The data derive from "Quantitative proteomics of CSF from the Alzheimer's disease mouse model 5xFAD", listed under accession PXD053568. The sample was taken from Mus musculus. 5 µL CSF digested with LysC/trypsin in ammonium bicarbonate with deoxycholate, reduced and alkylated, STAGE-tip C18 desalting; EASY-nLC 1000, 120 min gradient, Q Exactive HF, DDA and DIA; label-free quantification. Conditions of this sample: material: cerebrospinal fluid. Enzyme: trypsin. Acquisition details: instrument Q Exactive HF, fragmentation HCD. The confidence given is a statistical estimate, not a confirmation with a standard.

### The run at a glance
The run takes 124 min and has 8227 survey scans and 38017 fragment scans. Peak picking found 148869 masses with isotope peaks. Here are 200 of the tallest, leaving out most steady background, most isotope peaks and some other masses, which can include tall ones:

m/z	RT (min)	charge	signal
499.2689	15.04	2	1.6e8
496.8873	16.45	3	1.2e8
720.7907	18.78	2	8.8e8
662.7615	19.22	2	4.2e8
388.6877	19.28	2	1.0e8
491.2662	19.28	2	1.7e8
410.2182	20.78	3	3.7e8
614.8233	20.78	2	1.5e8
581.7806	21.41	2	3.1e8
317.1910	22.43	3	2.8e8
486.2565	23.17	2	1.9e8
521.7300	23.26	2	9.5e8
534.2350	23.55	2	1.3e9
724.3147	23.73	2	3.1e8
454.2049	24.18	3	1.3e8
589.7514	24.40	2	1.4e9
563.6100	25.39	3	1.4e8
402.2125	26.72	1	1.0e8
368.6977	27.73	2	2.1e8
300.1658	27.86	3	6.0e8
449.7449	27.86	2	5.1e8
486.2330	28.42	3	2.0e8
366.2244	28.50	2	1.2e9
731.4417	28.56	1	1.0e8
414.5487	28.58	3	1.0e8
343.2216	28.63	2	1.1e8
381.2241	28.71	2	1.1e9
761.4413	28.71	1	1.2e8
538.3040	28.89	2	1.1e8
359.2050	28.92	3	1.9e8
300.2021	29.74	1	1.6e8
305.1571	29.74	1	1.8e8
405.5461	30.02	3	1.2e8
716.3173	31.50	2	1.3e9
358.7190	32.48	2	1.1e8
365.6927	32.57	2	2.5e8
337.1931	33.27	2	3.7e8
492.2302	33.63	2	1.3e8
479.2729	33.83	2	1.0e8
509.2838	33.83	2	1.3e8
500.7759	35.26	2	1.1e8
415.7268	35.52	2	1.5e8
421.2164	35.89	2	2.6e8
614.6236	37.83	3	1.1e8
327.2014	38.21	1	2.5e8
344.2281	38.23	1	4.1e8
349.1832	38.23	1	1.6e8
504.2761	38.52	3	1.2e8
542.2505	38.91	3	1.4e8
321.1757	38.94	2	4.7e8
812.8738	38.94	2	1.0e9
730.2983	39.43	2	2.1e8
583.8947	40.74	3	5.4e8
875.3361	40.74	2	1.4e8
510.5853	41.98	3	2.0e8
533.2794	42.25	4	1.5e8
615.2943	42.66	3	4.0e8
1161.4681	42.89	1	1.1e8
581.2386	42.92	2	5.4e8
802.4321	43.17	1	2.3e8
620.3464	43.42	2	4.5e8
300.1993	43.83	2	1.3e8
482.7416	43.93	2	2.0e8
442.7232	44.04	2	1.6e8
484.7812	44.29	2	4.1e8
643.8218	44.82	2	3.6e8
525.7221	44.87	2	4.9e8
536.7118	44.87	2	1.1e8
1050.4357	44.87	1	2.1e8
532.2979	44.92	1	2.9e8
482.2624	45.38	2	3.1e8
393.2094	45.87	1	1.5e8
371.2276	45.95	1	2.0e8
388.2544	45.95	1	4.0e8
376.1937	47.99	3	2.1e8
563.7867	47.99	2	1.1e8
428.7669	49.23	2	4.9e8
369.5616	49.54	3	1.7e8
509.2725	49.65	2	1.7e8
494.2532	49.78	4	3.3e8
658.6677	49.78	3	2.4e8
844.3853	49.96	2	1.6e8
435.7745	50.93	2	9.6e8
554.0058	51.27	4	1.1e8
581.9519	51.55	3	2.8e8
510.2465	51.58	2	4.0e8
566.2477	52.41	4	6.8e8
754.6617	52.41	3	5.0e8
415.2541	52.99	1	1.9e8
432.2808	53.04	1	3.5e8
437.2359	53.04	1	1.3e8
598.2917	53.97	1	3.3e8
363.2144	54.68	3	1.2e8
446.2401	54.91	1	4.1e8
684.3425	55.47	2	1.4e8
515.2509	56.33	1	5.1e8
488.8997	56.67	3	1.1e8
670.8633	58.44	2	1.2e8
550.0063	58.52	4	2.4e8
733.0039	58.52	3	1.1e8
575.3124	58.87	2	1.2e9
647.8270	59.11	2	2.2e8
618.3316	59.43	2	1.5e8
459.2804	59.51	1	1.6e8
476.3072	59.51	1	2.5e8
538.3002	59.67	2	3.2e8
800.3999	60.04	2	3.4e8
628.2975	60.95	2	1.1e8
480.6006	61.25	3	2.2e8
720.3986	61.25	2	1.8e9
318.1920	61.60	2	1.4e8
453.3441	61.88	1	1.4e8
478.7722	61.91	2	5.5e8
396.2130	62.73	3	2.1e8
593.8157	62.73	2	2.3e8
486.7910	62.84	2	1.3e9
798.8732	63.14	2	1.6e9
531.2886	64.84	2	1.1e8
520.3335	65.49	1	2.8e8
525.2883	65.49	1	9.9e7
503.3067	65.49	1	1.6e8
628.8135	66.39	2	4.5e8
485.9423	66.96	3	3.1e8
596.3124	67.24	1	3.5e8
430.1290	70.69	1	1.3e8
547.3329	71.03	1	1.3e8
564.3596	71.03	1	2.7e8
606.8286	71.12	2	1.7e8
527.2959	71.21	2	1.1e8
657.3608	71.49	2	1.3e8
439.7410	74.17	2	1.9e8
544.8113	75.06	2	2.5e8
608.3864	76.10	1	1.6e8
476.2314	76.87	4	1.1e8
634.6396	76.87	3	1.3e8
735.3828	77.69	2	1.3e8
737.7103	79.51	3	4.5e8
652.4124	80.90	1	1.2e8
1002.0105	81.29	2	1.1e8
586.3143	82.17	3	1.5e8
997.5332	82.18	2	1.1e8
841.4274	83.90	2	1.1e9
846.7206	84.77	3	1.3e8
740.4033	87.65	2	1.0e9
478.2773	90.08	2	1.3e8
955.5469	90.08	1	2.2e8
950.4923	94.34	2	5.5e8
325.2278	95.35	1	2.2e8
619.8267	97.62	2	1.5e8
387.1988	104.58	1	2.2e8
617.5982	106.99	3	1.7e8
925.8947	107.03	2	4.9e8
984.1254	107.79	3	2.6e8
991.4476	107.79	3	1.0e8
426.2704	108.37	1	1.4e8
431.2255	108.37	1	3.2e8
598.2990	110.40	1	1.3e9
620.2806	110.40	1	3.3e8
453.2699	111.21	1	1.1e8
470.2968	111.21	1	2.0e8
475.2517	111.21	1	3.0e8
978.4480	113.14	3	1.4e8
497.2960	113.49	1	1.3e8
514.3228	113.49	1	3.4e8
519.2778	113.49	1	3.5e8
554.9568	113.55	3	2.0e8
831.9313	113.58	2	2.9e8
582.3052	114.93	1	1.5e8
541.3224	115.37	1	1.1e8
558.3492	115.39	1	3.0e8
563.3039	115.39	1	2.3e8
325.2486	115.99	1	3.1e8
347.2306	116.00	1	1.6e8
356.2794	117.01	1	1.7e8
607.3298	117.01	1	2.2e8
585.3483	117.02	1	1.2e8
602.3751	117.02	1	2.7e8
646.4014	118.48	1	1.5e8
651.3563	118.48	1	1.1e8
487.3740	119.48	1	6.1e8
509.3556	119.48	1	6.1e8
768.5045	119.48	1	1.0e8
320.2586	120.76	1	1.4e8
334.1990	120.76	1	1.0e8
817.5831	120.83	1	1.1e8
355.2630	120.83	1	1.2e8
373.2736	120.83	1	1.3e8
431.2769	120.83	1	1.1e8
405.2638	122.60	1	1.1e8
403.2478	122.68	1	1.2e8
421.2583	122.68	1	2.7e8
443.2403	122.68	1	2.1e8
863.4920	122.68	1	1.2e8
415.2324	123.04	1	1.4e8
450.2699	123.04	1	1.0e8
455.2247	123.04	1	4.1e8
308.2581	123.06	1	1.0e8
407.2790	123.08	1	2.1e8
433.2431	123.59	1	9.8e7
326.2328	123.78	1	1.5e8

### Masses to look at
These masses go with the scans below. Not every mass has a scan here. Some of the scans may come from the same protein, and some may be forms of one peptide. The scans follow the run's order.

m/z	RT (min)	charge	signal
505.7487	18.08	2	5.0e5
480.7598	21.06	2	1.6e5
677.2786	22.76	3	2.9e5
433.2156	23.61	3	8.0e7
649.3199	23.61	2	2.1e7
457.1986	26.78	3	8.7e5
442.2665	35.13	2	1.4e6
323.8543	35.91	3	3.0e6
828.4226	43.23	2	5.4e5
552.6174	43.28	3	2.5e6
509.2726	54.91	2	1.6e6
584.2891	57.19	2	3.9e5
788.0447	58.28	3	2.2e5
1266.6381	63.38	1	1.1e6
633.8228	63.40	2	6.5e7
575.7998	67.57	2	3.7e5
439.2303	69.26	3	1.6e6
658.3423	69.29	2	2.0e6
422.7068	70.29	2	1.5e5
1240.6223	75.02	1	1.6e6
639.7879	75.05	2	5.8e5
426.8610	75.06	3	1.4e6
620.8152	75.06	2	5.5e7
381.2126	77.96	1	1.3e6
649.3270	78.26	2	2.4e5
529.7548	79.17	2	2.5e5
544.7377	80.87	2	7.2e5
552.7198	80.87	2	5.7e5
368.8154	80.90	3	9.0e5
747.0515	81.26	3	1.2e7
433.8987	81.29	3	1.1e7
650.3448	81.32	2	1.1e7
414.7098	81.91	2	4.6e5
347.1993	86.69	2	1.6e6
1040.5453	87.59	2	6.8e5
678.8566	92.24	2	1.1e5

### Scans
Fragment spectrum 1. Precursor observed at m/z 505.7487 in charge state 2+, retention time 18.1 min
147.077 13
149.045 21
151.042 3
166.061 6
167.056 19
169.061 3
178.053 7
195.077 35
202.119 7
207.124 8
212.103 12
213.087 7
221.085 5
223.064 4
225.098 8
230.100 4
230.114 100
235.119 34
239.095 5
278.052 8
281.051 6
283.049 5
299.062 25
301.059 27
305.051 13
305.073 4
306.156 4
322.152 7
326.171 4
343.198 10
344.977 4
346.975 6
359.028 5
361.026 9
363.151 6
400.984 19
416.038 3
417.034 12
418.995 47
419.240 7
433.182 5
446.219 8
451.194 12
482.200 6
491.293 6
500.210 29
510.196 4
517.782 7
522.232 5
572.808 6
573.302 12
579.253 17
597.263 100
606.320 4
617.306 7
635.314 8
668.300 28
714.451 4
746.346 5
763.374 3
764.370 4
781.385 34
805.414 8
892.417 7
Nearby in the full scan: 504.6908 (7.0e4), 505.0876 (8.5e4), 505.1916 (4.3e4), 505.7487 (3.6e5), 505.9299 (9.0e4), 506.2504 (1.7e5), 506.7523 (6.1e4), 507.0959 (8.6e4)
Potential peptides:
#1 TQLAPHSEQ - 99%
Protein: Apolipoprotein A-I (Apoa1, Q00623)
Fragment annotation: 147.077: y1 | 202.119: a2 | 207.124: int. PH-CO | 212.103: b2-H2O | 213.087: b2-NH3 | 225.098: int. HS | 230.114: b2 | 235.119: int. PH | 306.156: int. APH | 322.152: int. PHS | 326.171: b3-NH3 | 343.198: b3 | 363.151: y3 | 419.240: int. LAPH | 446.219: y8-H2O²⁺ | 451.194: int. PHSE | 482.200: y4-H2O | 500.210: y4 | 579.253: y5-H2O | 597.263: y5 | 668.300: y6 | 763.374: y7-H2O | 781.385: y7 | 892.417: y8-NH3

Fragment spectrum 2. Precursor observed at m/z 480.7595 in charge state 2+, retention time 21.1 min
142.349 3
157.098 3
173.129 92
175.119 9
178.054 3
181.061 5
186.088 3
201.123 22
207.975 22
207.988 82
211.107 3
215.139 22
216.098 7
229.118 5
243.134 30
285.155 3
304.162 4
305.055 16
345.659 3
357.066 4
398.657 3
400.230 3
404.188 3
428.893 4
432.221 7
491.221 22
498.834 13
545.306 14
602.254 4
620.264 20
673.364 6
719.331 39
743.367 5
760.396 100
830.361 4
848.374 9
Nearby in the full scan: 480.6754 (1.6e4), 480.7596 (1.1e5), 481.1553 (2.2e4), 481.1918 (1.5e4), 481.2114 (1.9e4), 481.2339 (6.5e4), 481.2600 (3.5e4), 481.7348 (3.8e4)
Potential peptides:
#1 TVSQLQER - 99%
Protein: Apolipoprotein A-I (Apoa1, Q00623)
Fragment annotation: 173.129: a2 | 175.119: y1 | 201.123: b2 | 216.098: int. SQ | 304.162: y2 | 432.221: y3 | 545.306: y4 | 673.364: y5 | 743.367: y6-NH3 | 760.396: y6

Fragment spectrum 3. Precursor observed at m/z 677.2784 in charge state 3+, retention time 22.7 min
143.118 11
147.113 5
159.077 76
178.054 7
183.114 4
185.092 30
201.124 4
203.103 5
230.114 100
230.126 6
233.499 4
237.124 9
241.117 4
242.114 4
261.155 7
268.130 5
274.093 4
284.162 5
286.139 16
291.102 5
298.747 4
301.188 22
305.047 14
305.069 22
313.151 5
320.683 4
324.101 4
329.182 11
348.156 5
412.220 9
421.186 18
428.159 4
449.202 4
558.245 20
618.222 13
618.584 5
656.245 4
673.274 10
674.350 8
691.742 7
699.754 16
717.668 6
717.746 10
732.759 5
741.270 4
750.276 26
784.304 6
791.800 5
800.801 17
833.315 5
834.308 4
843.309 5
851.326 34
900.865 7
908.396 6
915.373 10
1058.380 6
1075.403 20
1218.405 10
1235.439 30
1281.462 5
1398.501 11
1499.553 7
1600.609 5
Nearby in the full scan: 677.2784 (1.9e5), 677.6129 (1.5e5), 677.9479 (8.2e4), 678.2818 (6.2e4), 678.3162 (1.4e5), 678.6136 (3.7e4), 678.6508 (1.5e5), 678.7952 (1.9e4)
Potential peptides:
#1 TGAVTTTYC[Carbamidomethyl]C[Carbamidomethyl]NQDHC[Carbamidomethyl]NK - 99%
Protein: TGF-beta receptor type-1 (Tgfbr1, Q64729)
Fragment annotation: 147.113: y1 | 159.077: b2 | 183.114: int. VT-H2O | 185.092: int. TT-H2O | 201.124: int. VT | 203.103: int. TT | 230.114: b3 | 261.155: y2 | 301.188: a4 | 324.101: int. YC[Carbamidomethyl] | 329.182: b4 | 412.220: b5-H2O | 421.186: y3 | 558.245: y4 | 618.222: y9²⁺ | 656.245: y5-NH3 | 673.274: y5 | 699.754: y10²⁺ | 741.270: y11-H2O²⁺ | 750.276: y11²⁺ | 784.304: y6-NH3 | 791.800: y12-H2O²⁺ | 800.801: y12²⁺ | 851.326: y13²⁺ | 900.865: y14²⁺ | 915.373: y7 | 1058.380: y8-NH3 | 1075.403: y8 | 1218.405: y9-NH3 | 1235.439: y9 | 1398.501: y10 | 1499.553: y11 | 1600.609: y12

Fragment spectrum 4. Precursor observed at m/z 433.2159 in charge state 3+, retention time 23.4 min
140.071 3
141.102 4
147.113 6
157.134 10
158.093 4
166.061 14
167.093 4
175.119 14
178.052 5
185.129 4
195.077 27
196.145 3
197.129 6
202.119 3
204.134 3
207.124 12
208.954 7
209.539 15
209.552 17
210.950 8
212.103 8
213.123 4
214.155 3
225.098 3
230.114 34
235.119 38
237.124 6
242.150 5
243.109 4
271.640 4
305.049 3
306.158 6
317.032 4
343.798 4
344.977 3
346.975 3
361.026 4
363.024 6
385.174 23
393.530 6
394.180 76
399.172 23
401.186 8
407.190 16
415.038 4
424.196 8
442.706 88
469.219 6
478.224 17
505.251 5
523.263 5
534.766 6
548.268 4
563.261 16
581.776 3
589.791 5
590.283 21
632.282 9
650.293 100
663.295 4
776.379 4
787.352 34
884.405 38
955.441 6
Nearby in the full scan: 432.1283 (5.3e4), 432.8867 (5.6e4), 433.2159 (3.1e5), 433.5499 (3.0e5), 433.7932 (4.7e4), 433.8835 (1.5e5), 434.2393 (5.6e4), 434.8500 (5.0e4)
Compared with scan 1, the neutral mass is about 287.14 Da heavier. The peaks in common include scan 1's b2. Moved by the same mass: scan 1's y3 to 650.293 (y5 here), y4 to 787.352 (y6 here), y5 to 884.405 (y7 here), y6 to 955.441 (y8 here).
Potential peptides:
#1 TQLAPHSEQMR - 99%
Protein: Apolipoprotein A-I (Apoa1, Q00623)
Fragment annotation: 157.134: int. LA-CO | 158.093: y1-NH3 | 175.119: y1 | 185.129: int. LA | 202.119: a2 | 207.124: int. PH-CO | 212.103: b2-H2O | 214.155: int. QL-CO | 225.098: int. HS | 230.114: b2 | 235.119: int. PH | 242.150: int. QL | 306.158: y2 | 385.174: y6-H2O²⁺ | 394.180: y6²⁺ | 442.706: y7²⁺ | 469.219: y8-H2O²⁺ | 478.224: y8²⁺ | 534.766: y9²⁺ | 563.261: y4 | 589.791: y10-H2O²⁺ | 590.283: y10-NH3²⁺ | 632.282: y5-H2O | 650.293: y5 | 787.352: y6 | 884.405: y7 | 955.441: y8

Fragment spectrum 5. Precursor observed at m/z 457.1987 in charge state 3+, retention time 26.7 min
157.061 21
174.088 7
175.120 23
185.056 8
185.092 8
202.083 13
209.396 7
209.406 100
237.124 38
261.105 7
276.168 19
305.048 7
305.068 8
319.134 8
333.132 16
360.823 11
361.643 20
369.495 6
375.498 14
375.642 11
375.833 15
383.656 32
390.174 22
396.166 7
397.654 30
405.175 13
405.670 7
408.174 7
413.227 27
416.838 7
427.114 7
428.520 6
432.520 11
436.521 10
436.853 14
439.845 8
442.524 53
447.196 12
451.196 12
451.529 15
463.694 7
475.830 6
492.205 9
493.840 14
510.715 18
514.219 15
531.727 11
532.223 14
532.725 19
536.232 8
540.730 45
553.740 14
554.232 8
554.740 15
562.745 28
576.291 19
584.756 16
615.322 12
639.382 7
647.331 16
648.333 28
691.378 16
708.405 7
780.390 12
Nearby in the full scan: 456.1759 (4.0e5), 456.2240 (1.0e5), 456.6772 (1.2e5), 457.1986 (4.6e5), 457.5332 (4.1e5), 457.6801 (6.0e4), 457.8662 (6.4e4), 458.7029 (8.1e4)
Potential peptides:
#1 SNPTLNEYHTR with a calcium ion in place of two protons (+37.947 Da); the site is not settled - 90%
Protein: Apolipoprotein A-I (Apoa1, Q00623)
Fragment annotation: 174.088: a2 | 175.120: y1 | 185.056: b2-NH3 | 202.083: b2 | 276.168: y2 | 390.174: y9³⁺ | 413.227: y3 | 451.196: precursor-H2O³⁺ | 451.529: precursor-NH3³⁺ | 536.232: y8²⁺ | 576.291: y4 | 584.756: y9²⁺

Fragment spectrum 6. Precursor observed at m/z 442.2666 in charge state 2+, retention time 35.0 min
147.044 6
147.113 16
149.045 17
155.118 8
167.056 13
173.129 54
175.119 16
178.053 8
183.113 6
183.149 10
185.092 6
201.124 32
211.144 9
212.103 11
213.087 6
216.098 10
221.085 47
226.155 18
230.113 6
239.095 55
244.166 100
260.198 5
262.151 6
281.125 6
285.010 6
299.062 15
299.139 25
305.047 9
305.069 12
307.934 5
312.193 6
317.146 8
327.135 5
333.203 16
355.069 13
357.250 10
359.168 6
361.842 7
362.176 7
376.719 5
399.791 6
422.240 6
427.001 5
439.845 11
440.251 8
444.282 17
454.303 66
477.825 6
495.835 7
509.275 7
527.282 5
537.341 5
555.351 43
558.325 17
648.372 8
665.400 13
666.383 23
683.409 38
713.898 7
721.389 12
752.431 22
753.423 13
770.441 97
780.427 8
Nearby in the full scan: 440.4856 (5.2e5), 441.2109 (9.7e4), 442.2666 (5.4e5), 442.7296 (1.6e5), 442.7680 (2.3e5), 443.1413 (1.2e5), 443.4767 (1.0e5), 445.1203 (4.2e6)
Potential peptides:
#1 LSQTPLPK - 99%
Protein: RIKEN cDNA D430041D05 gene (D430041D05Rik, A0A2R8VKG2)
Fragment annotation: 147.113: y1 | 173.129: a2 | 183.113: b2-H2O | 183.149: int. PL-CO | 201.124: b2 | 211.144: int. PL | 212.103: int. QT-H2O | 216.098: int. SQ | 226.155: y2-H2O | 230.113: int. QT | 244.166: y2 | 312.193: int. TPL | 317.146: int. SQT | 333.203: y6-H2O²⁺ | 357.250: y3 | 376.719: y7-H2O²⁺ | 440.251: int. QTPL | 454.303: y4 | 509.275: b5-H2O | 527.282: b5 | 537.341: y5-H2O | 555.351: y5 | 665.400: y6-H2O | 666.383: y6-NH3 | 683.409: y6 | 752.431: y7-H2O | 770.441: y7

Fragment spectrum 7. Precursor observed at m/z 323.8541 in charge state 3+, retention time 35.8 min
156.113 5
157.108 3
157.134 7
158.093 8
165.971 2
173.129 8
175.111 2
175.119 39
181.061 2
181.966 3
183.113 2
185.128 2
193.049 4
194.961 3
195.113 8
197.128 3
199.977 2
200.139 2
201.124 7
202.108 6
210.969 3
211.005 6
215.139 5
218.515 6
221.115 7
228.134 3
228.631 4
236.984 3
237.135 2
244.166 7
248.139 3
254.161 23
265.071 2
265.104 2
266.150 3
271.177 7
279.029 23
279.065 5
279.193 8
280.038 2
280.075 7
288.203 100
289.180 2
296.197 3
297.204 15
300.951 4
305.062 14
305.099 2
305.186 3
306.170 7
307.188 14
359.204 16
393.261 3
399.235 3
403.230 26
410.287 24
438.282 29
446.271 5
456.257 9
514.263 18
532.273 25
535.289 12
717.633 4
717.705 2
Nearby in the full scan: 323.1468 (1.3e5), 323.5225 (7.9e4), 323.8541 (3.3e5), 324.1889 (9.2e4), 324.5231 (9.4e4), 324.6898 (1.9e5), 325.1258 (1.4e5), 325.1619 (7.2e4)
Potential peptides:
#1 RPALEDLR - 99%
Protein: Apolipoprotein A-I (Apoa1, Q00623)
Fragment annotation: 157.108: y1-H2O | 157.134: int. AL-CO | 158.093: y1-NH3 | 175.119: y1 | 185.128: int. AL | 237.135: b2-NH3 | 254.161: b2 | 271.177: y2-NH3 | 288.203: y2 | 297.204: a3 | 307.188: b3-H2O | 403.230: y3 | 410.287: a4 | 438.282: b4 | 514.263: y4-H2O | 532.273: y4

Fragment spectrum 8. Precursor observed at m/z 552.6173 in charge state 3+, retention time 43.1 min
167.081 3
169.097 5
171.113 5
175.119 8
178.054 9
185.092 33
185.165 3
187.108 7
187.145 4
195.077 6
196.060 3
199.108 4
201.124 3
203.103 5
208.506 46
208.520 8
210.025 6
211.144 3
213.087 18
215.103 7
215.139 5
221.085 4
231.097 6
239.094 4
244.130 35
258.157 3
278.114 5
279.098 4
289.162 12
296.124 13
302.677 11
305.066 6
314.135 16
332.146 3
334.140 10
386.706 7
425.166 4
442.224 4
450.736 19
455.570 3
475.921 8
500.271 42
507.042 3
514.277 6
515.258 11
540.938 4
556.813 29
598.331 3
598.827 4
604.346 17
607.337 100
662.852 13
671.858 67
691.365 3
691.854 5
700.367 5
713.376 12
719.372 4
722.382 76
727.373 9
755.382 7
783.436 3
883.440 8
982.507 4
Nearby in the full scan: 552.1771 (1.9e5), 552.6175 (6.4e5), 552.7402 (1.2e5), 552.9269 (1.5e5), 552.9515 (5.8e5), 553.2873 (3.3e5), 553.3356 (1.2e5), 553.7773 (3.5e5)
Potential peptides:
#1 DPTETLVQTRPEGGR - 99%
Protein: RIKEN cDNA D430041D05 gene (D430041D05Rik, A0A2R8VKG2)
Fragment annotation: 171.113: int. PT-CO | 175.119: y1 | 185.092: a2 | 187.145: int. TL-CO | 195.077: b2-H2O | 199.108: int. PT | 203.103: int. TE-CO | 213.087: b2 | 215.139: int. TL | 231.097: int. TE | 258.157: int. TR | 289.162: y3 | 296.124: b3-H2O | 314.135: b3 | 332.146: int. TET | 386.706: y7²⁺ | 425.166: b4-H2O | 442.224: y8-NH3²⁺ | 450.736: y8²⁺ | 500.271: y9²⁺ | 514.277: y14³⁺ | 515.258: y5 | 556.813: y10²⁺ | 598.331: y11-H2O²⁺ | 598.827: y11-NH3²⁺ | 607.337: y11²⁺ | 662.852: y12-H2O²⁺ | 671.858: y12²⁺ | 713.376: y13-H2O²⁺ | 722.382: y13²⁺ | 755.382: y7-NH3 | 883.440: y8-NH3 | 982.507: y9-NH3

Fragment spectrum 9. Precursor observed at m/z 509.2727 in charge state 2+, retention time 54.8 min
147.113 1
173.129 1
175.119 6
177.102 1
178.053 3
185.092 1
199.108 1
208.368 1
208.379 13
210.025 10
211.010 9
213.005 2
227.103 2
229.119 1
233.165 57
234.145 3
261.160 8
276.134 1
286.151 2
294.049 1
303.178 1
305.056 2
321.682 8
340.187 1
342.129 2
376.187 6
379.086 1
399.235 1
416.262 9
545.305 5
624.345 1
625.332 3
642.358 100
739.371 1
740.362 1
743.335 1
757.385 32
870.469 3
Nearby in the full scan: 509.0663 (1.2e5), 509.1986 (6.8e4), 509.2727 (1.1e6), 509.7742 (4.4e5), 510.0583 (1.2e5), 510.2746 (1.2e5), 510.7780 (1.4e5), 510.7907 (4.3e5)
Potential peptides:
#1 FIDPELQR - 99%
Protein: Pro-thyrotropin-releasing hormone (Trh, Q62361)
Fragment annotation: 175.119: y1 | 199.108: int. PE-CO | 227.103: int. PE | 229.119: int. ID | 233.165: a2 | 261.160: b2 | 286.151: y2-NH3 | 303.178: y2 | 321.682: y5²⁺ | 340.187: int. PEL | 342.129: int. DPE | 376.187: b3 | 399.235: y3-NH3 | 416.262: y3 | 545.305: y4 | 624.345: y5-H2O | 625.332: y5-NH3 | 642.358: y5 | 739.371: y6-H2O | 740.362: y6-NH3 | 757.385: y6 | 870.469: y7

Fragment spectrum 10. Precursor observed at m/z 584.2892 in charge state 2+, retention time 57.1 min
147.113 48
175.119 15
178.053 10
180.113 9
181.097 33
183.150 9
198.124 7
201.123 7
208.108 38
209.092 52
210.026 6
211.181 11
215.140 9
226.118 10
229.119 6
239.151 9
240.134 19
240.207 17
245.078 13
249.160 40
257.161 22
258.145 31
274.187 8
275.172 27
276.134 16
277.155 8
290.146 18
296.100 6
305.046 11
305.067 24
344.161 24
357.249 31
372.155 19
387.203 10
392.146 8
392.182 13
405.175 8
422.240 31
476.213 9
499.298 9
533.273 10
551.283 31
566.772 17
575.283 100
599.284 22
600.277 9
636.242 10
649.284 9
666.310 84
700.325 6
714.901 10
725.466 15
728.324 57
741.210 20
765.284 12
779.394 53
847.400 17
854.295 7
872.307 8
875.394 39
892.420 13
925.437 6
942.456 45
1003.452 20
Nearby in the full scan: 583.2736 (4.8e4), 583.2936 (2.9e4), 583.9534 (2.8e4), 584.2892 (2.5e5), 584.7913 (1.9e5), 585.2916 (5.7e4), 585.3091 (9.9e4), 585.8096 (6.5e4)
Potential peptides:
#1 QPYLDEFQK - 99%
Protein: Apolipoprotein A-I (Apoa1, Q00623)
Fragment annotation: 147.113: y1 | 198.124: a2 | 201.123: int. LD-CO | 208.108: b2-H2O | 209.092: b2-NH3 | 226.118: b2 | 229.119: int. LD | 245.078: int. DE | 249.160: int. YL-CO | 257.161: y2-H2O | 258.145: y2-NH3 | 275.172: y2 | 276.134: int. FQ | 277.155: int. YL | 372.155: b3-NH3 | 392.146: int. DEF | 392.182: int. YLD | 405.175: int. EFQ | 422.240: y3 | 533.273: y4-H2O | 551.283: y4 | 575.283: precursor-H2O²⁺ | 599.284: b5-H2O | 649.284: y5-NH3 | 666.310: y5 | 728.324: b6-H2O | 779.394: y6 | 875.394: b7-H2O | 925.437: y7-NH3 | 942.456: y7 | 1003.452: b8-H2O

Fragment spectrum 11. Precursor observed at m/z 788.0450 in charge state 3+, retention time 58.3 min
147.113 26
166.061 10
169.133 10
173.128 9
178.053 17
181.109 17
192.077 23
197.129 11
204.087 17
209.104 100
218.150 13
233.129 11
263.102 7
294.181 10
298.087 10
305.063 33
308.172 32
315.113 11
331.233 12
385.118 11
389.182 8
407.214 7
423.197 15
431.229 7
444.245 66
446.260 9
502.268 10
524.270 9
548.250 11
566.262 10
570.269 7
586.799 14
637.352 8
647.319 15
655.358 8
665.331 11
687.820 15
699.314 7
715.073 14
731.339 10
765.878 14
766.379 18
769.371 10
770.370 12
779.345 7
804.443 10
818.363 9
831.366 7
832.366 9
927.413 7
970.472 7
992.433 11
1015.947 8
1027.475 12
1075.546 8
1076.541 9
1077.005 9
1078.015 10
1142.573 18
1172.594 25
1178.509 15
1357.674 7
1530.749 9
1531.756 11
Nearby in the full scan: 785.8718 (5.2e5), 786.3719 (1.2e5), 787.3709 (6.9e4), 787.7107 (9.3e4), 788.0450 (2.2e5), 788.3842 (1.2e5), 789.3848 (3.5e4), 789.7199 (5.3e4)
Potential peptides:
#1 AHVDFSSSPYQGSGHSASLDLAK with an M+1 precursor - 99%
Protein: RIKEN cDNA D430041D05 gene (D430041D05Rik, A0A2R8VKG2)
Fragment annotation: 147.113: y1 | 181.109: a2 | 209.104: b2 | 218.150: y2 | 308.172: b3 | 331.233: y3 | 389.182: int. PYQ | 423.197: b4 | 446.260: y4 | 570.269: b5 | 765.878: y15²⁺ | 766.379: y15²⁺ M+1 | 779.345: b15²⁺ | 804.443: y8 | 831.366: b8 | 832.366: b8 M+1 | 1015.947: b20²⁺ | 1027.475: y20²⁺ | 1077.005: y21²⁺ | 1142.573: y12 | 1530.749: y15 | 1531.756: y15 M+1

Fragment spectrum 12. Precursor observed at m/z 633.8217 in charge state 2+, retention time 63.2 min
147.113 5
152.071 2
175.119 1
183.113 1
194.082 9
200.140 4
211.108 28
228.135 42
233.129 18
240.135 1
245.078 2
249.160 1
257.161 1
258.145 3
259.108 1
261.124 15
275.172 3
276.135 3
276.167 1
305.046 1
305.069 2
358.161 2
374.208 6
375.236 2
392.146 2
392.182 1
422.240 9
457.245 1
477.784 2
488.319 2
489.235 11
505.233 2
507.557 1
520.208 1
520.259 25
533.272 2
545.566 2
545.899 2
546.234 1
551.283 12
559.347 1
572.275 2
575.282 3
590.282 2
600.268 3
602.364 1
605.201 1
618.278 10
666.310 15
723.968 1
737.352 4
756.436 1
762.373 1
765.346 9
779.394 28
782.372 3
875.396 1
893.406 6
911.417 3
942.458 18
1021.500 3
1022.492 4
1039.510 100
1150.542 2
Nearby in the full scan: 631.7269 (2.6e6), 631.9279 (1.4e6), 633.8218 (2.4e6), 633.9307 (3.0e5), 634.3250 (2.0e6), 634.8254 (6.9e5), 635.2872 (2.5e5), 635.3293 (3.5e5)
Against scan 10, this peptide measures about 99.06 Da heavier. The peaks in common include scan 10's y1, y2, y3, y4, y5, y6 and y7.
Potential peptides:
#1 VQPYLDEFQK - 99%
Protein: Apolipoprotein A-I (Apoa1, Q00623)
Fragment annotation: 147.113: y1 | 200.140: a2 | 211.108: b2-NH3 | 228.135: b2 | 233.129: int. PY-CO | 245.078: int. DE | 257.161: y2-H2O | 258.145: y2-NH3 | 261.124: int. PY | 275.172: y2 | 276.135: int. FQ | 358.161: int. LDE | 374.208: int. PYL | 392.146: int. DEF | 392.182: int. YLD | 422.240: y3 | 489.235: int. PYLD | 505.233: int. LDEF | 520.208: int. DEFQ | 520.259: y8²⁺ | 533.272: y4-H2O | 551.283: y4 | 575.282: y9-H2O²⁺ | 618.278: int. PYLDE | 666.310: y5 | 762.373: y6-NH3 | 765.346: int. PYLDEF | 779.394: y6 | 942.458: y7 | 1021.500: y8-H2O | 1022.492: y8-NH3 | 1039.510: y8 | 1150.542: y9-NH3

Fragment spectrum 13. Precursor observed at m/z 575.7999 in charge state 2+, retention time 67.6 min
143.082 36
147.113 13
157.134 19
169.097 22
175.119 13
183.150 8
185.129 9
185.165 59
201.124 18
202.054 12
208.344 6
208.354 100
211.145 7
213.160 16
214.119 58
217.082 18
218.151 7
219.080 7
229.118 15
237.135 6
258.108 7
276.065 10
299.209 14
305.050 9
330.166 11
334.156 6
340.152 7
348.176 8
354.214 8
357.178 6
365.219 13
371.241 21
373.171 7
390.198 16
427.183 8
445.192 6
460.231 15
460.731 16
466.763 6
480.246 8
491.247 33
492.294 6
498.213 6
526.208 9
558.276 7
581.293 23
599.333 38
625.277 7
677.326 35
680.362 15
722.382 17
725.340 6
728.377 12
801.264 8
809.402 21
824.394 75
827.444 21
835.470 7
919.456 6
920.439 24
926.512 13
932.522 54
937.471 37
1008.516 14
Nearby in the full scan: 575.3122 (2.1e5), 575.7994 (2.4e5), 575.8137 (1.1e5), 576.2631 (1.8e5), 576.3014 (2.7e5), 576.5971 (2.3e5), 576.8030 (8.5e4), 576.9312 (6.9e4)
Potential peptides:
#1 AAAIFWTNEK - 99%
Protein: RIKEN cDNA D430041D05 gene (D430041D05Rik, A0A2R8VKG2)
Fragment annotation: 143.082: b2 | 147.113: y1 | 214.119: b3 | 373.171: y3-NH3 | 390.198: y3 | 460.731: y7-NH3²⁺ | 491.247: y4 | 677.326: y5 | 824.394: y6 | 937.471: y7 | 1008.516: y8

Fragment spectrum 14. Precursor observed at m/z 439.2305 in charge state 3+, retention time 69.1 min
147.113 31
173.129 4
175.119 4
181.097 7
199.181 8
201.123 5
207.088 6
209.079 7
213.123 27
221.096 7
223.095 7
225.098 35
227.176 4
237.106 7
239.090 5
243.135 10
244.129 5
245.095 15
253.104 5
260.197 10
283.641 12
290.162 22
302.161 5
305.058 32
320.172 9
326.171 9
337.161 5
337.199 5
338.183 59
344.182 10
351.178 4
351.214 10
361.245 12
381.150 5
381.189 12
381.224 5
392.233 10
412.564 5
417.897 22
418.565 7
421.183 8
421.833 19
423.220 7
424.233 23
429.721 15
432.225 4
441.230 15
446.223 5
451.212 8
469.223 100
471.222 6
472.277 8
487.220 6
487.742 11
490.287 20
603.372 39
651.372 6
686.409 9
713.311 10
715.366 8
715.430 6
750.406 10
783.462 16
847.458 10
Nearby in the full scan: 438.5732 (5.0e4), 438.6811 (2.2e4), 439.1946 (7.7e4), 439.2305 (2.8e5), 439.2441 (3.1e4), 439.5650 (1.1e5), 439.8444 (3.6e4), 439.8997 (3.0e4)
Potential peptides:
#1 HSLMPM[Oxidation]LETLK - 99%
Protein: Apolipoprotein A-I (Apoa1, Q00623)
Fragment annotation: 147.113: y1 | 173.129: int. SL-CO | 201.123: int. SL | 207.088: b2-H2O | 225.098: b2 | 243.135: int. LE | 245.095: int. PM[Oxidation] | 260.197: y2 | 283.641: b5²⁺ | 320.172: b3-H2O | 326.171: int. LET-H2O | 338.183: b3 | 344.182: int. LET | 361.245: y3 | 392.233: y7-CH4SO²⁺ | 417.897: precursor-CH4SO³⁺ | 424.233: y7²⁺ | 441.230: a4 | 451.212: b4-H2O | 469.223: b4 | 472.277: y4-H2O | 487.220: int. PM[Oxidation]LE | 490.287: y4 | 603.372: y5 | 686.409: y6-CH4SO | 713.311: b6 | 750.406: y6 | 783.462: y7-CH4SO | 847.458: y7

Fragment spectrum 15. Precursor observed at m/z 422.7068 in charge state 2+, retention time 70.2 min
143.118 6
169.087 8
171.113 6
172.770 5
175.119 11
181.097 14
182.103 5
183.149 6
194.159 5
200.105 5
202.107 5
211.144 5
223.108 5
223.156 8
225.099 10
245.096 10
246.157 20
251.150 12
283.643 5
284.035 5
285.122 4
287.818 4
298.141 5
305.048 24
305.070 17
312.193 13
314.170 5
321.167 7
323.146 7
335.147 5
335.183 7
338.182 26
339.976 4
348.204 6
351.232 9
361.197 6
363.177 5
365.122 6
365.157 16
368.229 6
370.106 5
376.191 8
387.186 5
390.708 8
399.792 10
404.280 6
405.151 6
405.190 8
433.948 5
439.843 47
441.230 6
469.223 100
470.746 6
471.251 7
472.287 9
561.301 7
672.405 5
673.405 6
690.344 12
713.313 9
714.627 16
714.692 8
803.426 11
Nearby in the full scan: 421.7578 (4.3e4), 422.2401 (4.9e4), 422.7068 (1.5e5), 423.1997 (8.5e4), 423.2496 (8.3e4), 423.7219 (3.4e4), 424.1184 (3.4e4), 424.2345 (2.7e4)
Compared with scan 14, the neutral mass is about 471.27 Da lighter. Recurring here: scan 14's b2, b3, b4, b5²⁺ and b6. Shifted by that mass: that scan's y7 to 376.191 (y3 here).
Potential peptides:
#1 HSLMPM[Oxidation]L - 95%
Protein: Apolipoprotein A-I (Apoa1, Q00623)
Fragment annotation: 225.099: b2 | 283.643: b5²⁺ | 312.193: y3-CH4SO | 338.182: b3 | 376.191: y3 | 390.708: precursor-CH4SO²⁺ | 441.230: a4 | 469.223: b4 | 713.313: b6

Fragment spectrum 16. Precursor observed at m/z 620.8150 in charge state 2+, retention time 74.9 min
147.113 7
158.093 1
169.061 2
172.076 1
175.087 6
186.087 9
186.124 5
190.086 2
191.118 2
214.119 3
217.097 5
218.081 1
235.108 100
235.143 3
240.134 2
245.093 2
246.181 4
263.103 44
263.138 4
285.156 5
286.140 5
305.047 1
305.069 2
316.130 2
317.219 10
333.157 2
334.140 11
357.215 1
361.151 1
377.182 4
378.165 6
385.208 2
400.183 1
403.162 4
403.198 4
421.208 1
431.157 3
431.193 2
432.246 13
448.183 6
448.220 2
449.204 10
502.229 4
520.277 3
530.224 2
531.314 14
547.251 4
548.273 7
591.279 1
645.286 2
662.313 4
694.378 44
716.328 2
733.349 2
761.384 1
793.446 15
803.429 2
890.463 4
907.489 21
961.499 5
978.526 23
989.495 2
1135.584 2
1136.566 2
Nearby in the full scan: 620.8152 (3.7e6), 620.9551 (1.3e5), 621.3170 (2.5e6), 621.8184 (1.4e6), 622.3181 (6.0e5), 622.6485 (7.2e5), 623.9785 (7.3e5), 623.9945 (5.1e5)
Potential peptides:
#1 DFANVYVDAVK - 99%
Protein: Apolipoprotein A-I (Apoa1, Q00623)
Fragment annotation: 147.113: y1 | 158.093: int. AN-CO | 186.087: int. AN | 186.124: int. NV-CO | 214.119: int. NV | 235.108: a2 | 235.143: int. VY-CO | 245.093: b2-H2O | 246.181: y2 | 263.103: b2 | 263.138: int. VY | 285.156: int. ANV | 286.140: int. VDA | 316.130: b3-H2O | 317.219: y3 | 333.157: int. FAN | 334.140: b3 | 377.182: int. NVY | 378.165: int. YVD | 385.208: int. VDAV | 431.157: b4-NH3 | 432.246: y4 | 448.183: b4 | 448.220: int. ANVY | 449.204: int. YVDA | 530.224: b5-NH3 | 531.314: y5 | 547.251: b5 | 694.378: y6 | 793.446: y7 | 890.463: y8-NH3 | 907.489: y8 | 961.499: y9-NH3 | 978.526: y9

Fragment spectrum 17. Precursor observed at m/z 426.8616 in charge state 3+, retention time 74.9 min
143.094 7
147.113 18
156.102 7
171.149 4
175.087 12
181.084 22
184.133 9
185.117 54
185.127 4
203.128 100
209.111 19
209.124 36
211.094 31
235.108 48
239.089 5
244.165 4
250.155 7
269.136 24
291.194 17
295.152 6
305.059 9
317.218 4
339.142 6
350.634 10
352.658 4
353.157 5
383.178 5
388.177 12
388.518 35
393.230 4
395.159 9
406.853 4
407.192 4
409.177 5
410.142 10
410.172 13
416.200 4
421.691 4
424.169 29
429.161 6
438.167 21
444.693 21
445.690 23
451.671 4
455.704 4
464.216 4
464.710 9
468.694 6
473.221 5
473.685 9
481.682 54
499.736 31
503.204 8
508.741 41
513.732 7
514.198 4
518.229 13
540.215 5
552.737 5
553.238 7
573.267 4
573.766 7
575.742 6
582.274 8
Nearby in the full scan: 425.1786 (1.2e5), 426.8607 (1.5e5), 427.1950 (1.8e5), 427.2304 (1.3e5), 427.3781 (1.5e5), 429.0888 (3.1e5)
Potential peptides:
#1 DFANVYVDAVK with a calcium ion in place of two protons (+37.947 Da); the site is not settled - 90%
Protein: Apolipoprotein A-I (Apoa1, Q00623)
Fragment annotation: 147.113: y1 | 235.108: a2 | 317.218: y3 | 388.518: y10³⁺ | 407.192: y7-H2O²⁺ | 416.200: y7²⁺ | 464.216: y8-H2O²⁺ | 464.710: y8-NH3²⁺ | 473.221: y8²⁺ | 499.736: y9-H2O²⁺ | 508.741: y9²⁺ | 573.267: y10-H2O²⁺ | 573.766: y10-NH3²⁺ | 582.274: y10²⁺

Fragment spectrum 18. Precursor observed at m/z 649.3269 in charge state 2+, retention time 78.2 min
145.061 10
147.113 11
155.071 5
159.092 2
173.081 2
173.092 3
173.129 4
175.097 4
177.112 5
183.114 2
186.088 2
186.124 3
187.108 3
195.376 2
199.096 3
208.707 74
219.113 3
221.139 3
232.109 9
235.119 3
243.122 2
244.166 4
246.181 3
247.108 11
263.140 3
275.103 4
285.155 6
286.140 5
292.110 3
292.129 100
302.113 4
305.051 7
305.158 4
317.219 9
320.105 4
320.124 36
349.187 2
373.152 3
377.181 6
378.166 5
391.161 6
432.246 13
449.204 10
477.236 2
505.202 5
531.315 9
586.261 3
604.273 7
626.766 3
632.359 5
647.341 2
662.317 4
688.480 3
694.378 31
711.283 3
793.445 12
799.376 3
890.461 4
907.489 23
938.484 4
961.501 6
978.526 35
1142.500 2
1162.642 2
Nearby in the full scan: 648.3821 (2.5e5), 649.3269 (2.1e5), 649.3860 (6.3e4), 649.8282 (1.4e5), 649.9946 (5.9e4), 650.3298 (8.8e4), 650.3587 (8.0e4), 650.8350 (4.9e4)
Against scan 16, this peptide measures about 57.02 Da heavier. Recurring here: that scan's y2, y3, y4, y5, y6, y7, y8 and y9. Shifted by that mass: scan 16's b2 to 320.124, b3 to 391.161, b4 to 505.202, b5 to 604.273.
Potential peptides:
#1 [Carbamidomethyl]-DFANVYVDAVK - 55%
#2 D[Carbamidomethyl]FANVYVDAVK - 15%
The peaks do not settle the modification site.
Protein: Apolipoprotein A-I (Apoa1, Q00623), if the peptide is right
Fragment annotation under the best match: 145.061: a1 | 147.113: y1 | 186.088: int. AN | 219.113: int. FA | 246.181: y2 | 263.140: int. VY | 285.155: int. ANV | 286.140: int. VDA | 292.129: a2 | 302.113: b2-H2O | 317.219: y3 | 320.124: b2 | 373.152: b3-H2O | 377.181: int. NVY | 378.166: int. YVD | 391.161: b3 | 432.246: y4 | 449.204: int. YVDA | 477.236: int. VYVD | 505.202: b4 | 531.315: y5 | 586.261: b5-H2O | 604.273: b5 | 694.378: y6 | 793.445: y7 | 890.461: y8-NH3 | 907.489: y8 | 961.501: y9-NH3 | 978.526: y9

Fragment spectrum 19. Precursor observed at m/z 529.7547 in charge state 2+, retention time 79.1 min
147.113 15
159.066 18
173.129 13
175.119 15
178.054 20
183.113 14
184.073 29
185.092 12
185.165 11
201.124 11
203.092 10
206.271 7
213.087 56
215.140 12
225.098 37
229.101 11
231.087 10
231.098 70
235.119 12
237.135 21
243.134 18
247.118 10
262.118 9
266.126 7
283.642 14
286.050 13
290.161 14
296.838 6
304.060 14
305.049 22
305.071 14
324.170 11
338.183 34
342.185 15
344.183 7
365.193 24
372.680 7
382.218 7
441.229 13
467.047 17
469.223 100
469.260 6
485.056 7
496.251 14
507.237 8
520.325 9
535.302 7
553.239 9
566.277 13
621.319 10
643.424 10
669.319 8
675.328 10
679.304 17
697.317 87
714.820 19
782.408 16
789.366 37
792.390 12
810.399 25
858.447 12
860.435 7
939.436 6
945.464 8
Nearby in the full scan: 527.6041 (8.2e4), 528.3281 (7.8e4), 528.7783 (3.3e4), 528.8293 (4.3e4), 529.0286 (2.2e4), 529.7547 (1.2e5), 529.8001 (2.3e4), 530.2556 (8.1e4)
Against scan 15, this peptide measures about 214.10 Da heavier. Recurring here: that scan's b2, b3, b4 and b5²⁺.
Potential peptides:
#1 HSLMPMLET - 99%
Protein: Apolipoprotein A-I (Apoa1, Q00623)
Fragment annotation: 225.098: b2 | 231.098: y2-H2O | 283.642: b5²⁺ | 338.183: b3 | 342.185: int. LMP | 344.183: y3-H2O | 441.229: a4 | 469.223: b4 | 566.277: b5 | 669.319: a6 | 679.304: b6-H2O | 697.317: b6 | 782.408: a7 | 792.390: b7-H2O | 810.399: b7 | 939.436: b8

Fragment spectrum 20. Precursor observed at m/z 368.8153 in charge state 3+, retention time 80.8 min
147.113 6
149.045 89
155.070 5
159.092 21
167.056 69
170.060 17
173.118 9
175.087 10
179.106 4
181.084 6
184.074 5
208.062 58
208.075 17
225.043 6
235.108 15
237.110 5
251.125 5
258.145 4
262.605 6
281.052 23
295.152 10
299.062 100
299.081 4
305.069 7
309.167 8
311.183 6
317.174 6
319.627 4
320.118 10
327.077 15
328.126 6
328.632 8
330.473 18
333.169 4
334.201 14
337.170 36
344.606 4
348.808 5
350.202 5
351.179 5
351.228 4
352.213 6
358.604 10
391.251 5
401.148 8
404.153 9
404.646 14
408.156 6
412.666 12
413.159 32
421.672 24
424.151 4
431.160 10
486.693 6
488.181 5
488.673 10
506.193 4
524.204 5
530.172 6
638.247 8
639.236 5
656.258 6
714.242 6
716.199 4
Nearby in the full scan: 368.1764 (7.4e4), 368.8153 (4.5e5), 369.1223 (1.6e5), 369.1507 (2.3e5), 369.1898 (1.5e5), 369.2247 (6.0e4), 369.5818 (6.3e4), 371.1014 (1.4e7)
Potential peptides:
#1 DFWDNLEK + a calcium ion in place of two protons (+37.947 Da) (site open) - 90%
Protein: Apolipoprotein A-I (Apoa1, Q00623)
Fragment annotation: 147.113: y1 | 159.092: Imm-W | 235.108: a2 | 258.145: y2-H2O | 319.627: y5-H2O²⁺ | 320.118: y5-NH3²⁺ | 328.632: y5²⁺ | 330.473: y7³⁺ | 412.666: y6-H2O²⁺ | 413.159: y6-NH3²⁺ | 421.672: y6²⁺ | 486.693: y7-NH3²⁺ | 638.247: y5-H2O | 639.236: y5-NH3 | 656.258: y5 | 716.199: b5

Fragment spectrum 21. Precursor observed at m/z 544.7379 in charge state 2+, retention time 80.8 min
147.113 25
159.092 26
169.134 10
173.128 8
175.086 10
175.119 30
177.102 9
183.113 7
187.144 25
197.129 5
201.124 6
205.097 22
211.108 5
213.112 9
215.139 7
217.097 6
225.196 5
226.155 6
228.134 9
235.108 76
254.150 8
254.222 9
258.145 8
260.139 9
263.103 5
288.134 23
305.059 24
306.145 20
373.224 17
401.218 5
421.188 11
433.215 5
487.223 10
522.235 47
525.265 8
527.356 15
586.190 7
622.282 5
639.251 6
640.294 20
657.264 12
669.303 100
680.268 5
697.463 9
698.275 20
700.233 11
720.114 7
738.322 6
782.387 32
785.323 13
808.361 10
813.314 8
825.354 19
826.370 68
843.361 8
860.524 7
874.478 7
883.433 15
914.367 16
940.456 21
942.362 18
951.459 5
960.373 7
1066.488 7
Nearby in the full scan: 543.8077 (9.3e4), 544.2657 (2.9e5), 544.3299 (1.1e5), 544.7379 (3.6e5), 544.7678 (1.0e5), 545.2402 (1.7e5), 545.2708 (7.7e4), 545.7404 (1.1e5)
Against scan 20, this peptide measures about 15.96 Da lighter. The peaks in common include scan 20's y1. Moved by the same mass: scan 20's b5 to 700.233, y5 to 640.294.
Potential peptides:
#1 DFWDNLEK with a sodium ion in place of a proton (+21.982 Da) (unlocalised) - 90%
Protein: Apolipoprotein A-I (Apoa1, Q00623)
Fragment annotation: 147.113: y1 | 159.092: Imm-W | 235.108: a2 | 258.145: y2-H2O | 263.103: b2 | 421.188: a3 | 487.223: y7²⁺ | 586.190: b4 | 622.282: y5-H2O | 640.294: y5 | 700.233: b5 | 785.323: a6 | 808.361: y6-H2O | 813.314: b6 | 826.370: y6 | 914.367: a7 | 942.362: b7

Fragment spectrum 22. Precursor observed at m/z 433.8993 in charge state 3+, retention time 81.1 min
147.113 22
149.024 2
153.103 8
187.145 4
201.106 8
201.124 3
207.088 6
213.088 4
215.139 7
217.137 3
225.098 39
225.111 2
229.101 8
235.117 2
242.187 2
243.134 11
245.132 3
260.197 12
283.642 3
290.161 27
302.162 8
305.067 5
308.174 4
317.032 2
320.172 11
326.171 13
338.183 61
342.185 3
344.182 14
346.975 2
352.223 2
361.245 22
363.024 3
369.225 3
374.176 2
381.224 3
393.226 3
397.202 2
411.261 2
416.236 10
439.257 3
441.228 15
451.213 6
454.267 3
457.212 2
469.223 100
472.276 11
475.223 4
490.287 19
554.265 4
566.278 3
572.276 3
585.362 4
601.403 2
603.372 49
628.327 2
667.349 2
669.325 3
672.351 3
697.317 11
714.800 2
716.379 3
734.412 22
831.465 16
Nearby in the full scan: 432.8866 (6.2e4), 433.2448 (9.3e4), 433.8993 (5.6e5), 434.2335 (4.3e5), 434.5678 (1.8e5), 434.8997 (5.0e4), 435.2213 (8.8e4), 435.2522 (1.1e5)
Relative to scan 14, the neutral mass is about 15.99 Da lighter. The peaks in common include that scan's b3, b4, b5²⁺, y1, y2, y3, y4 and y5. Moved by the same mass, divided by the ion's charge: scan 14's b6 to 697.317, y6 to 734.412, y7 to 831.465, y7²⁺ to 416.236.
Potential peptides:
#1 HSLMPMLETLK - 99%
Protein: Apolipoprotein A-I (Apoa1, Q00623)
Fragment annotation: 147.113: y1 | 187.145: int. TL-CO | 201.106: int. MP-CO | 201.124: int. SL | 207.088: b2-H2O | 215.139: int. TL | 217.137: int. LM-CO | 225.098: b2 | 229.101: int. MP | 235.117: b4²⁺ | 242.187: y2-H2O | 243.134: int. LE | 245.132: int. LM | 260.197: y2 | 283.642: b5²⁺ | 320.172: b3-H2O | 326.171: int. LET-H2O | 338.183: b3 | 342.185: int. LMP | 344.182: int. LET | 361.245: y3 | 374.176: int. MLE | 416.236: y7²⁺ | 441.228: a4 | 451.213: b4-H2O | 469.223: b4 | 472.276: y4-H2O | 475.223: int. MLET | 490.287: y4 | 566.278: b5 | 572.276: int. PMLET | 585.362: y5-H2O | 603.372: y5 | 669.325: a6 | 697.317: b6 | 734.412: y6 | 831.465: y7

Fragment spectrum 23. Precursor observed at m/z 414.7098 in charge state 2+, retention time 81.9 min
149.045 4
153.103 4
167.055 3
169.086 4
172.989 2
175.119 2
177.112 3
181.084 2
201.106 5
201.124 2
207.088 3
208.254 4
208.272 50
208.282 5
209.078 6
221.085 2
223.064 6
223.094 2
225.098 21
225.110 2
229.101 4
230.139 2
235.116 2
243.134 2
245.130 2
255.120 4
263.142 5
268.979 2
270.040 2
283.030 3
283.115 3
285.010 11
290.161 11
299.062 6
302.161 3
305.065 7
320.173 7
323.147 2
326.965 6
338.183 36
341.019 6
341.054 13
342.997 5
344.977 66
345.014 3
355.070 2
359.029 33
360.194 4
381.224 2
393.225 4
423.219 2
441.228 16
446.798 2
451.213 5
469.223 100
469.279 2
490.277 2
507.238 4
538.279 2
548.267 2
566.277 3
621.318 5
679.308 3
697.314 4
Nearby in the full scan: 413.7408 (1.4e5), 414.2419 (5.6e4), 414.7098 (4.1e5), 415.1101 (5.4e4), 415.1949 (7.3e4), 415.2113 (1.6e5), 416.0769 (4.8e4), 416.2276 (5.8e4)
Compared with scan 15, the neutral mass is about 15.99 Da lighter. Recurring here: scan 15's b2, b3 and b4. Shifted by that mass: that scan's b6 to 697.314, y3 to 360.194.
Potential peptides:
#1 HSLMPML - 95%
Protein: Apolipoprotein A-I (Apoa1, Q00623)
Fragment annotation: 207.088: b2-H2O | 225.098: b2 | 235.116: b4²⁺ | 245.130: y2-H2O | 263.142: y2 | 320.173: b3-H2O | 338.183: b3 | 360.194: y3 | 441.228: a4 | 451.213: b4-H2O | 469.223: b4 | 538.279: a5 | 548.267: b5-H2O | 566.277: b5 | 679.308: b6-H2O | 697.314: b6

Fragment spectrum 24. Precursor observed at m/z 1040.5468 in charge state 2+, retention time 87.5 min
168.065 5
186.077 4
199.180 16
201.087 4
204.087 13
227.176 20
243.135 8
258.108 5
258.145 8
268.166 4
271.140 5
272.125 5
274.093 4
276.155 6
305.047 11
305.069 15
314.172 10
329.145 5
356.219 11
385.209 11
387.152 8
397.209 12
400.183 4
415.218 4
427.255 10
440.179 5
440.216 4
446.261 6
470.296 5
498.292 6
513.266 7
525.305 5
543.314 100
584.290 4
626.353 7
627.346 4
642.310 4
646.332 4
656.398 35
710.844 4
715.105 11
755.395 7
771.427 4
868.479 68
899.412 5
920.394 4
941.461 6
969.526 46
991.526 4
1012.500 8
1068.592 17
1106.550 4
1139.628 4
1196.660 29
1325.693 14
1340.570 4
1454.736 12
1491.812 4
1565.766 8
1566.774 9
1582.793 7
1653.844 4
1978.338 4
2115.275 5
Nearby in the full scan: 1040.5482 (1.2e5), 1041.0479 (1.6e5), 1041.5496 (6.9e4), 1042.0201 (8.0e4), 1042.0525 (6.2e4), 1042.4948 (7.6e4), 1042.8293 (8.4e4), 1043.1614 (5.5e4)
Potential peptides:
#1 LLEAAQEEGAVTPDLPGLEK - 99%
Protein: Pro-thyrotropin-releasing hormone (Trh, Q62361)
Fragment annotation: 199.180: a2 | 201.087: int. EA | 227.176: b2 | 243.135: int. LE | 258.108: int. QE | 258.145: y2-H2O | 268.166: int. LPG | 271.140: int. AAQ | 272.125: int. EAA | 276.155: y2 | 314.172: int. LEA | 329.145: int. AQE | 356.219: b3 | 385.209: int. LEAA | 387.152: int. QEE | 397.209: int. PGLE | 400.183: int. EAAQ | 427.255: b4 | 446.261: y4 | 470.296: a5 | 498.292: b5 | 525.305: y5-H2O | 543.314: y5 | 626.353: b6 | 656.398: y6 | 755.395: b7 | 771.427: y7 | 868.479: y8 | 941.461: b9 | 969.526: y9 | 1012.500: b10 | 1068.592: y10 | 1139.628: y11 | 1196.660: y12 | 1325.693: y13 | 1454.736: y14 | 1565.766: y15-NH3 | 1566.774: y15-NH3 M+1 | 1582.793: y15 | 1653.844: y16

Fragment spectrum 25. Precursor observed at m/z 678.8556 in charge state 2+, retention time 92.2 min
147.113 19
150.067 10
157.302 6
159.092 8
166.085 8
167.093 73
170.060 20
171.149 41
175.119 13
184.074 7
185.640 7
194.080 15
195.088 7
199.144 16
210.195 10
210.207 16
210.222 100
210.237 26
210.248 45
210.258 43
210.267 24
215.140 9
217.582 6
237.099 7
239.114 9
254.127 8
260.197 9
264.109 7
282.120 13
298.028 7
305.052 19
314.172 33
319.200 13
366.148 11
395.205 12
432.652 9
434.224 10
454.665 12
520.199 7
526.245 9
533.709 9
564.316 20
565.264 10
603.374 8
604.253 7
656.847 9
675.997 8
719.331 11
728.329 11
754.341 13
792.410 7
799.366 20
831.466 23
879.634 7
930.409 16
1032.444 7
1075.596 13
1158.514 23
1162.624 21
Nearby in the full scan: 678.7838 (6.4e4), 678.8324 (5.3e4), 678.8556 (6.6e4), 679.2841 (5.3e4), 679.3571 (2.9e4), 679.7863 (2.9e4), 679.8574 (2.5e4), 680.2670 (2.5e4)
Compared with scan 22, this peptide measures about 57.02 Da heavier. Shared peaks include that scan's y1, y2, y5 and y7. Moved by the same mass: scan 22's b2 to 282.120, b3 to 395.205, b4 to 526.245, b6 to 754.341.
Potential peptides:
#1 H[Carbamidomethyl]SLMPMLETLK - 60%
#2 [Carbamidomethyl]-HSLMPMLETLK - 25%
The peaks do not settle the modification site.
Protein: Apolipoprotein A-I (Apoa1, Q00623)
Fragment annotation under the best match: 147.113: y1 | 167.093: a1 | 254.127: a2 | 260.197: y2 | 264.109: b2-H2O | 282.120: b2 | 395.205: b3 | 526.245: b4 | 603.374: y5 | 754.341: b6 | 831.466: y7 | 1075.596: y9 | 1162.624: y10

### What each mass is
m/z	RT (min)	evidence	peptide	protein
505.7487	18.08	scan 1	TQLAPHSEQ	Apoa1
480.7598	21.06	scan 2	TVSQLQER	Apoa1
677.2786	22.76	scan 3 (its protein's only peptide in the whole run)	TGAVTTTYC[Carbamidomethyl]C[Carbamidomethyl]NQDHC[Carbamidomethyl]NK	Tgfbr1 (rests on one peptide)
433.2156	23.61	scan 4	TQLAPHSEQMR	Apoa1
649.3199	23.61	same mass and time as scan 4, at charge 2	TQLAPHSEQMR	Apoa1
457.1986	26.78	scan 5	SNPTLNEYHTR + a calcium ion in place of two protons (+37.947 Da) (site open)	Apoa1
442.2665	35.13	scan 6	LSQTPLPK	RIKEN cDNA D430041D05 gene (A0A2R8VKG2)
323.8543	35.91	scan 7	RPALEDLR	Apoa1
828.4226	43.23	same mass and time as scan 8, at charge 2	DPTETLVQTRPEGGR	RIKEN cDNA D430041D05 gene (A0A2R8VKG2)
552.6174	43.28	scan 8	DPTETLVQTRPEGGR	RIKEN cDNA D430041D05 gene (A0A2R8VKG2)
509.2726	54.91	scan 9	FIDPELQR	Trh
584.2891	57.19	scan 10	QPYLDEFQK	Apoa1
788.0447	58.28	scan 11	AHVDFSSSPYQGSGHSASLDLAK with an M+1 precursor	RIKEN cDNA D430041D05 gene (A0A2R8VKG2)
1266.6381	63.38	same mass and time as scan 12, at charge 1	VQPYLDEFQK	Apoa1
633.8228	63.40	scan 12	VQPYLDEFQK	Apoa1
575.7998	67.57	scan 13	AAAIFWTNEK	RIKEN cDNA D430041D05 gene (A0A2R8VKG2)
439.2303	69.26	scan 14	HSLMPM[Oxidation]LETLK	Apoa1
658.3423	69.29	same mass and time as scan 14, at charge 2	HSLMPM[Oxidation]LETLK	Apoa1
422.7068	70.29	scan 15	HSLMPM[Oxidation]L	Apoa1
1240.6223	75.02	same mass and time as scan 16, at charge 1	DFANVYVDAVK	Apoa1
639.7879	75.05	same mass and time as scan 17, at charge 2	DFANVYVDAVK and a calcium ion in place of two protons (+37.947 Da), position not fixed by the fragments	Apoa1
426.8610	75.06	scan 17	DFANVYVDAVK and a calcium ion in place of two protons (+37.947 Da), position not fixed by the fragments	Apoa1
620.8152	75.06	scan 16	DFANVYVDAVK	Apoa1
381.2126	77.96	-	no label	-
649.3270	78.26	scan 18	[Carbamidomethyl]-DFANVYVDAVK (uncertain)	Apoa1, if the peptide is right
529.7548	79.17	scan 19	HSLMPMLET	Apoa1
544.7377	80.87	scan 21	DFWDNLEK and a sodium ion in place of a proton (+21.982 Da), position not fixed by the fragments	Apoa1
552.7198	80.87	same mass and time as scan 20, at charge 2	DFWDNLEK + a calcium ion in place of two protons (+37.947 Da) (site open)	Apoa1
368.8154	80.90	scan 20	DFWDNLEK, carrying a calcium ion in place of two protons (+37.947 Da) at an undetermined site	Apoa1
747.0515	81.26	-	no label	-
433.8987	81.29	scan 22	HSLMPMLETLK	Apoa1
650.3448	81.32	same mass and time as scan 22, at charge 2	HSLMPMLETLK	Apoa1
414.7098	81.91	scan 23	HSLMPML	Apoa1
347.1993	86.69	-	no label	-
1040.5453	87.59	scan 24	LLEAAQEEGAVTPDLPGLEK	Trh
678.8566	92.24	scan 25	H[Carbamidomethyl]SLMPMLETLK (site uncertain)	Apoa1

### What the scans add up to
- Scans 1, 2, 4, 5, 7, 10, 12, 14, 15, 16, 17, 19, 20, 21, 22, 23 and 25: 12 peptides of Apolipoprotein A-I (Apoa1, Q00623). These scans cover residues 36-46, 79-86, 93-100, 120-129, 184-194, 206-216 and 229-247 of its 264 residues. Scan 18 may belong here too.
- Scans 6, 8, 11 and 13: 4 peptides of RIKEN cDNA D430041D05 gene (D430041D05Rik, A0A2R8VKG2). These scans cover residues 98-105, 112-149 and 522-531 of its 2099 residues.
- Scans 9 and 24: 2 peptides of Pro-thyrotropin-releasing hormone (Trh, Q62361). These scans cover residues 25-44 and 178-185 of its 256 residues.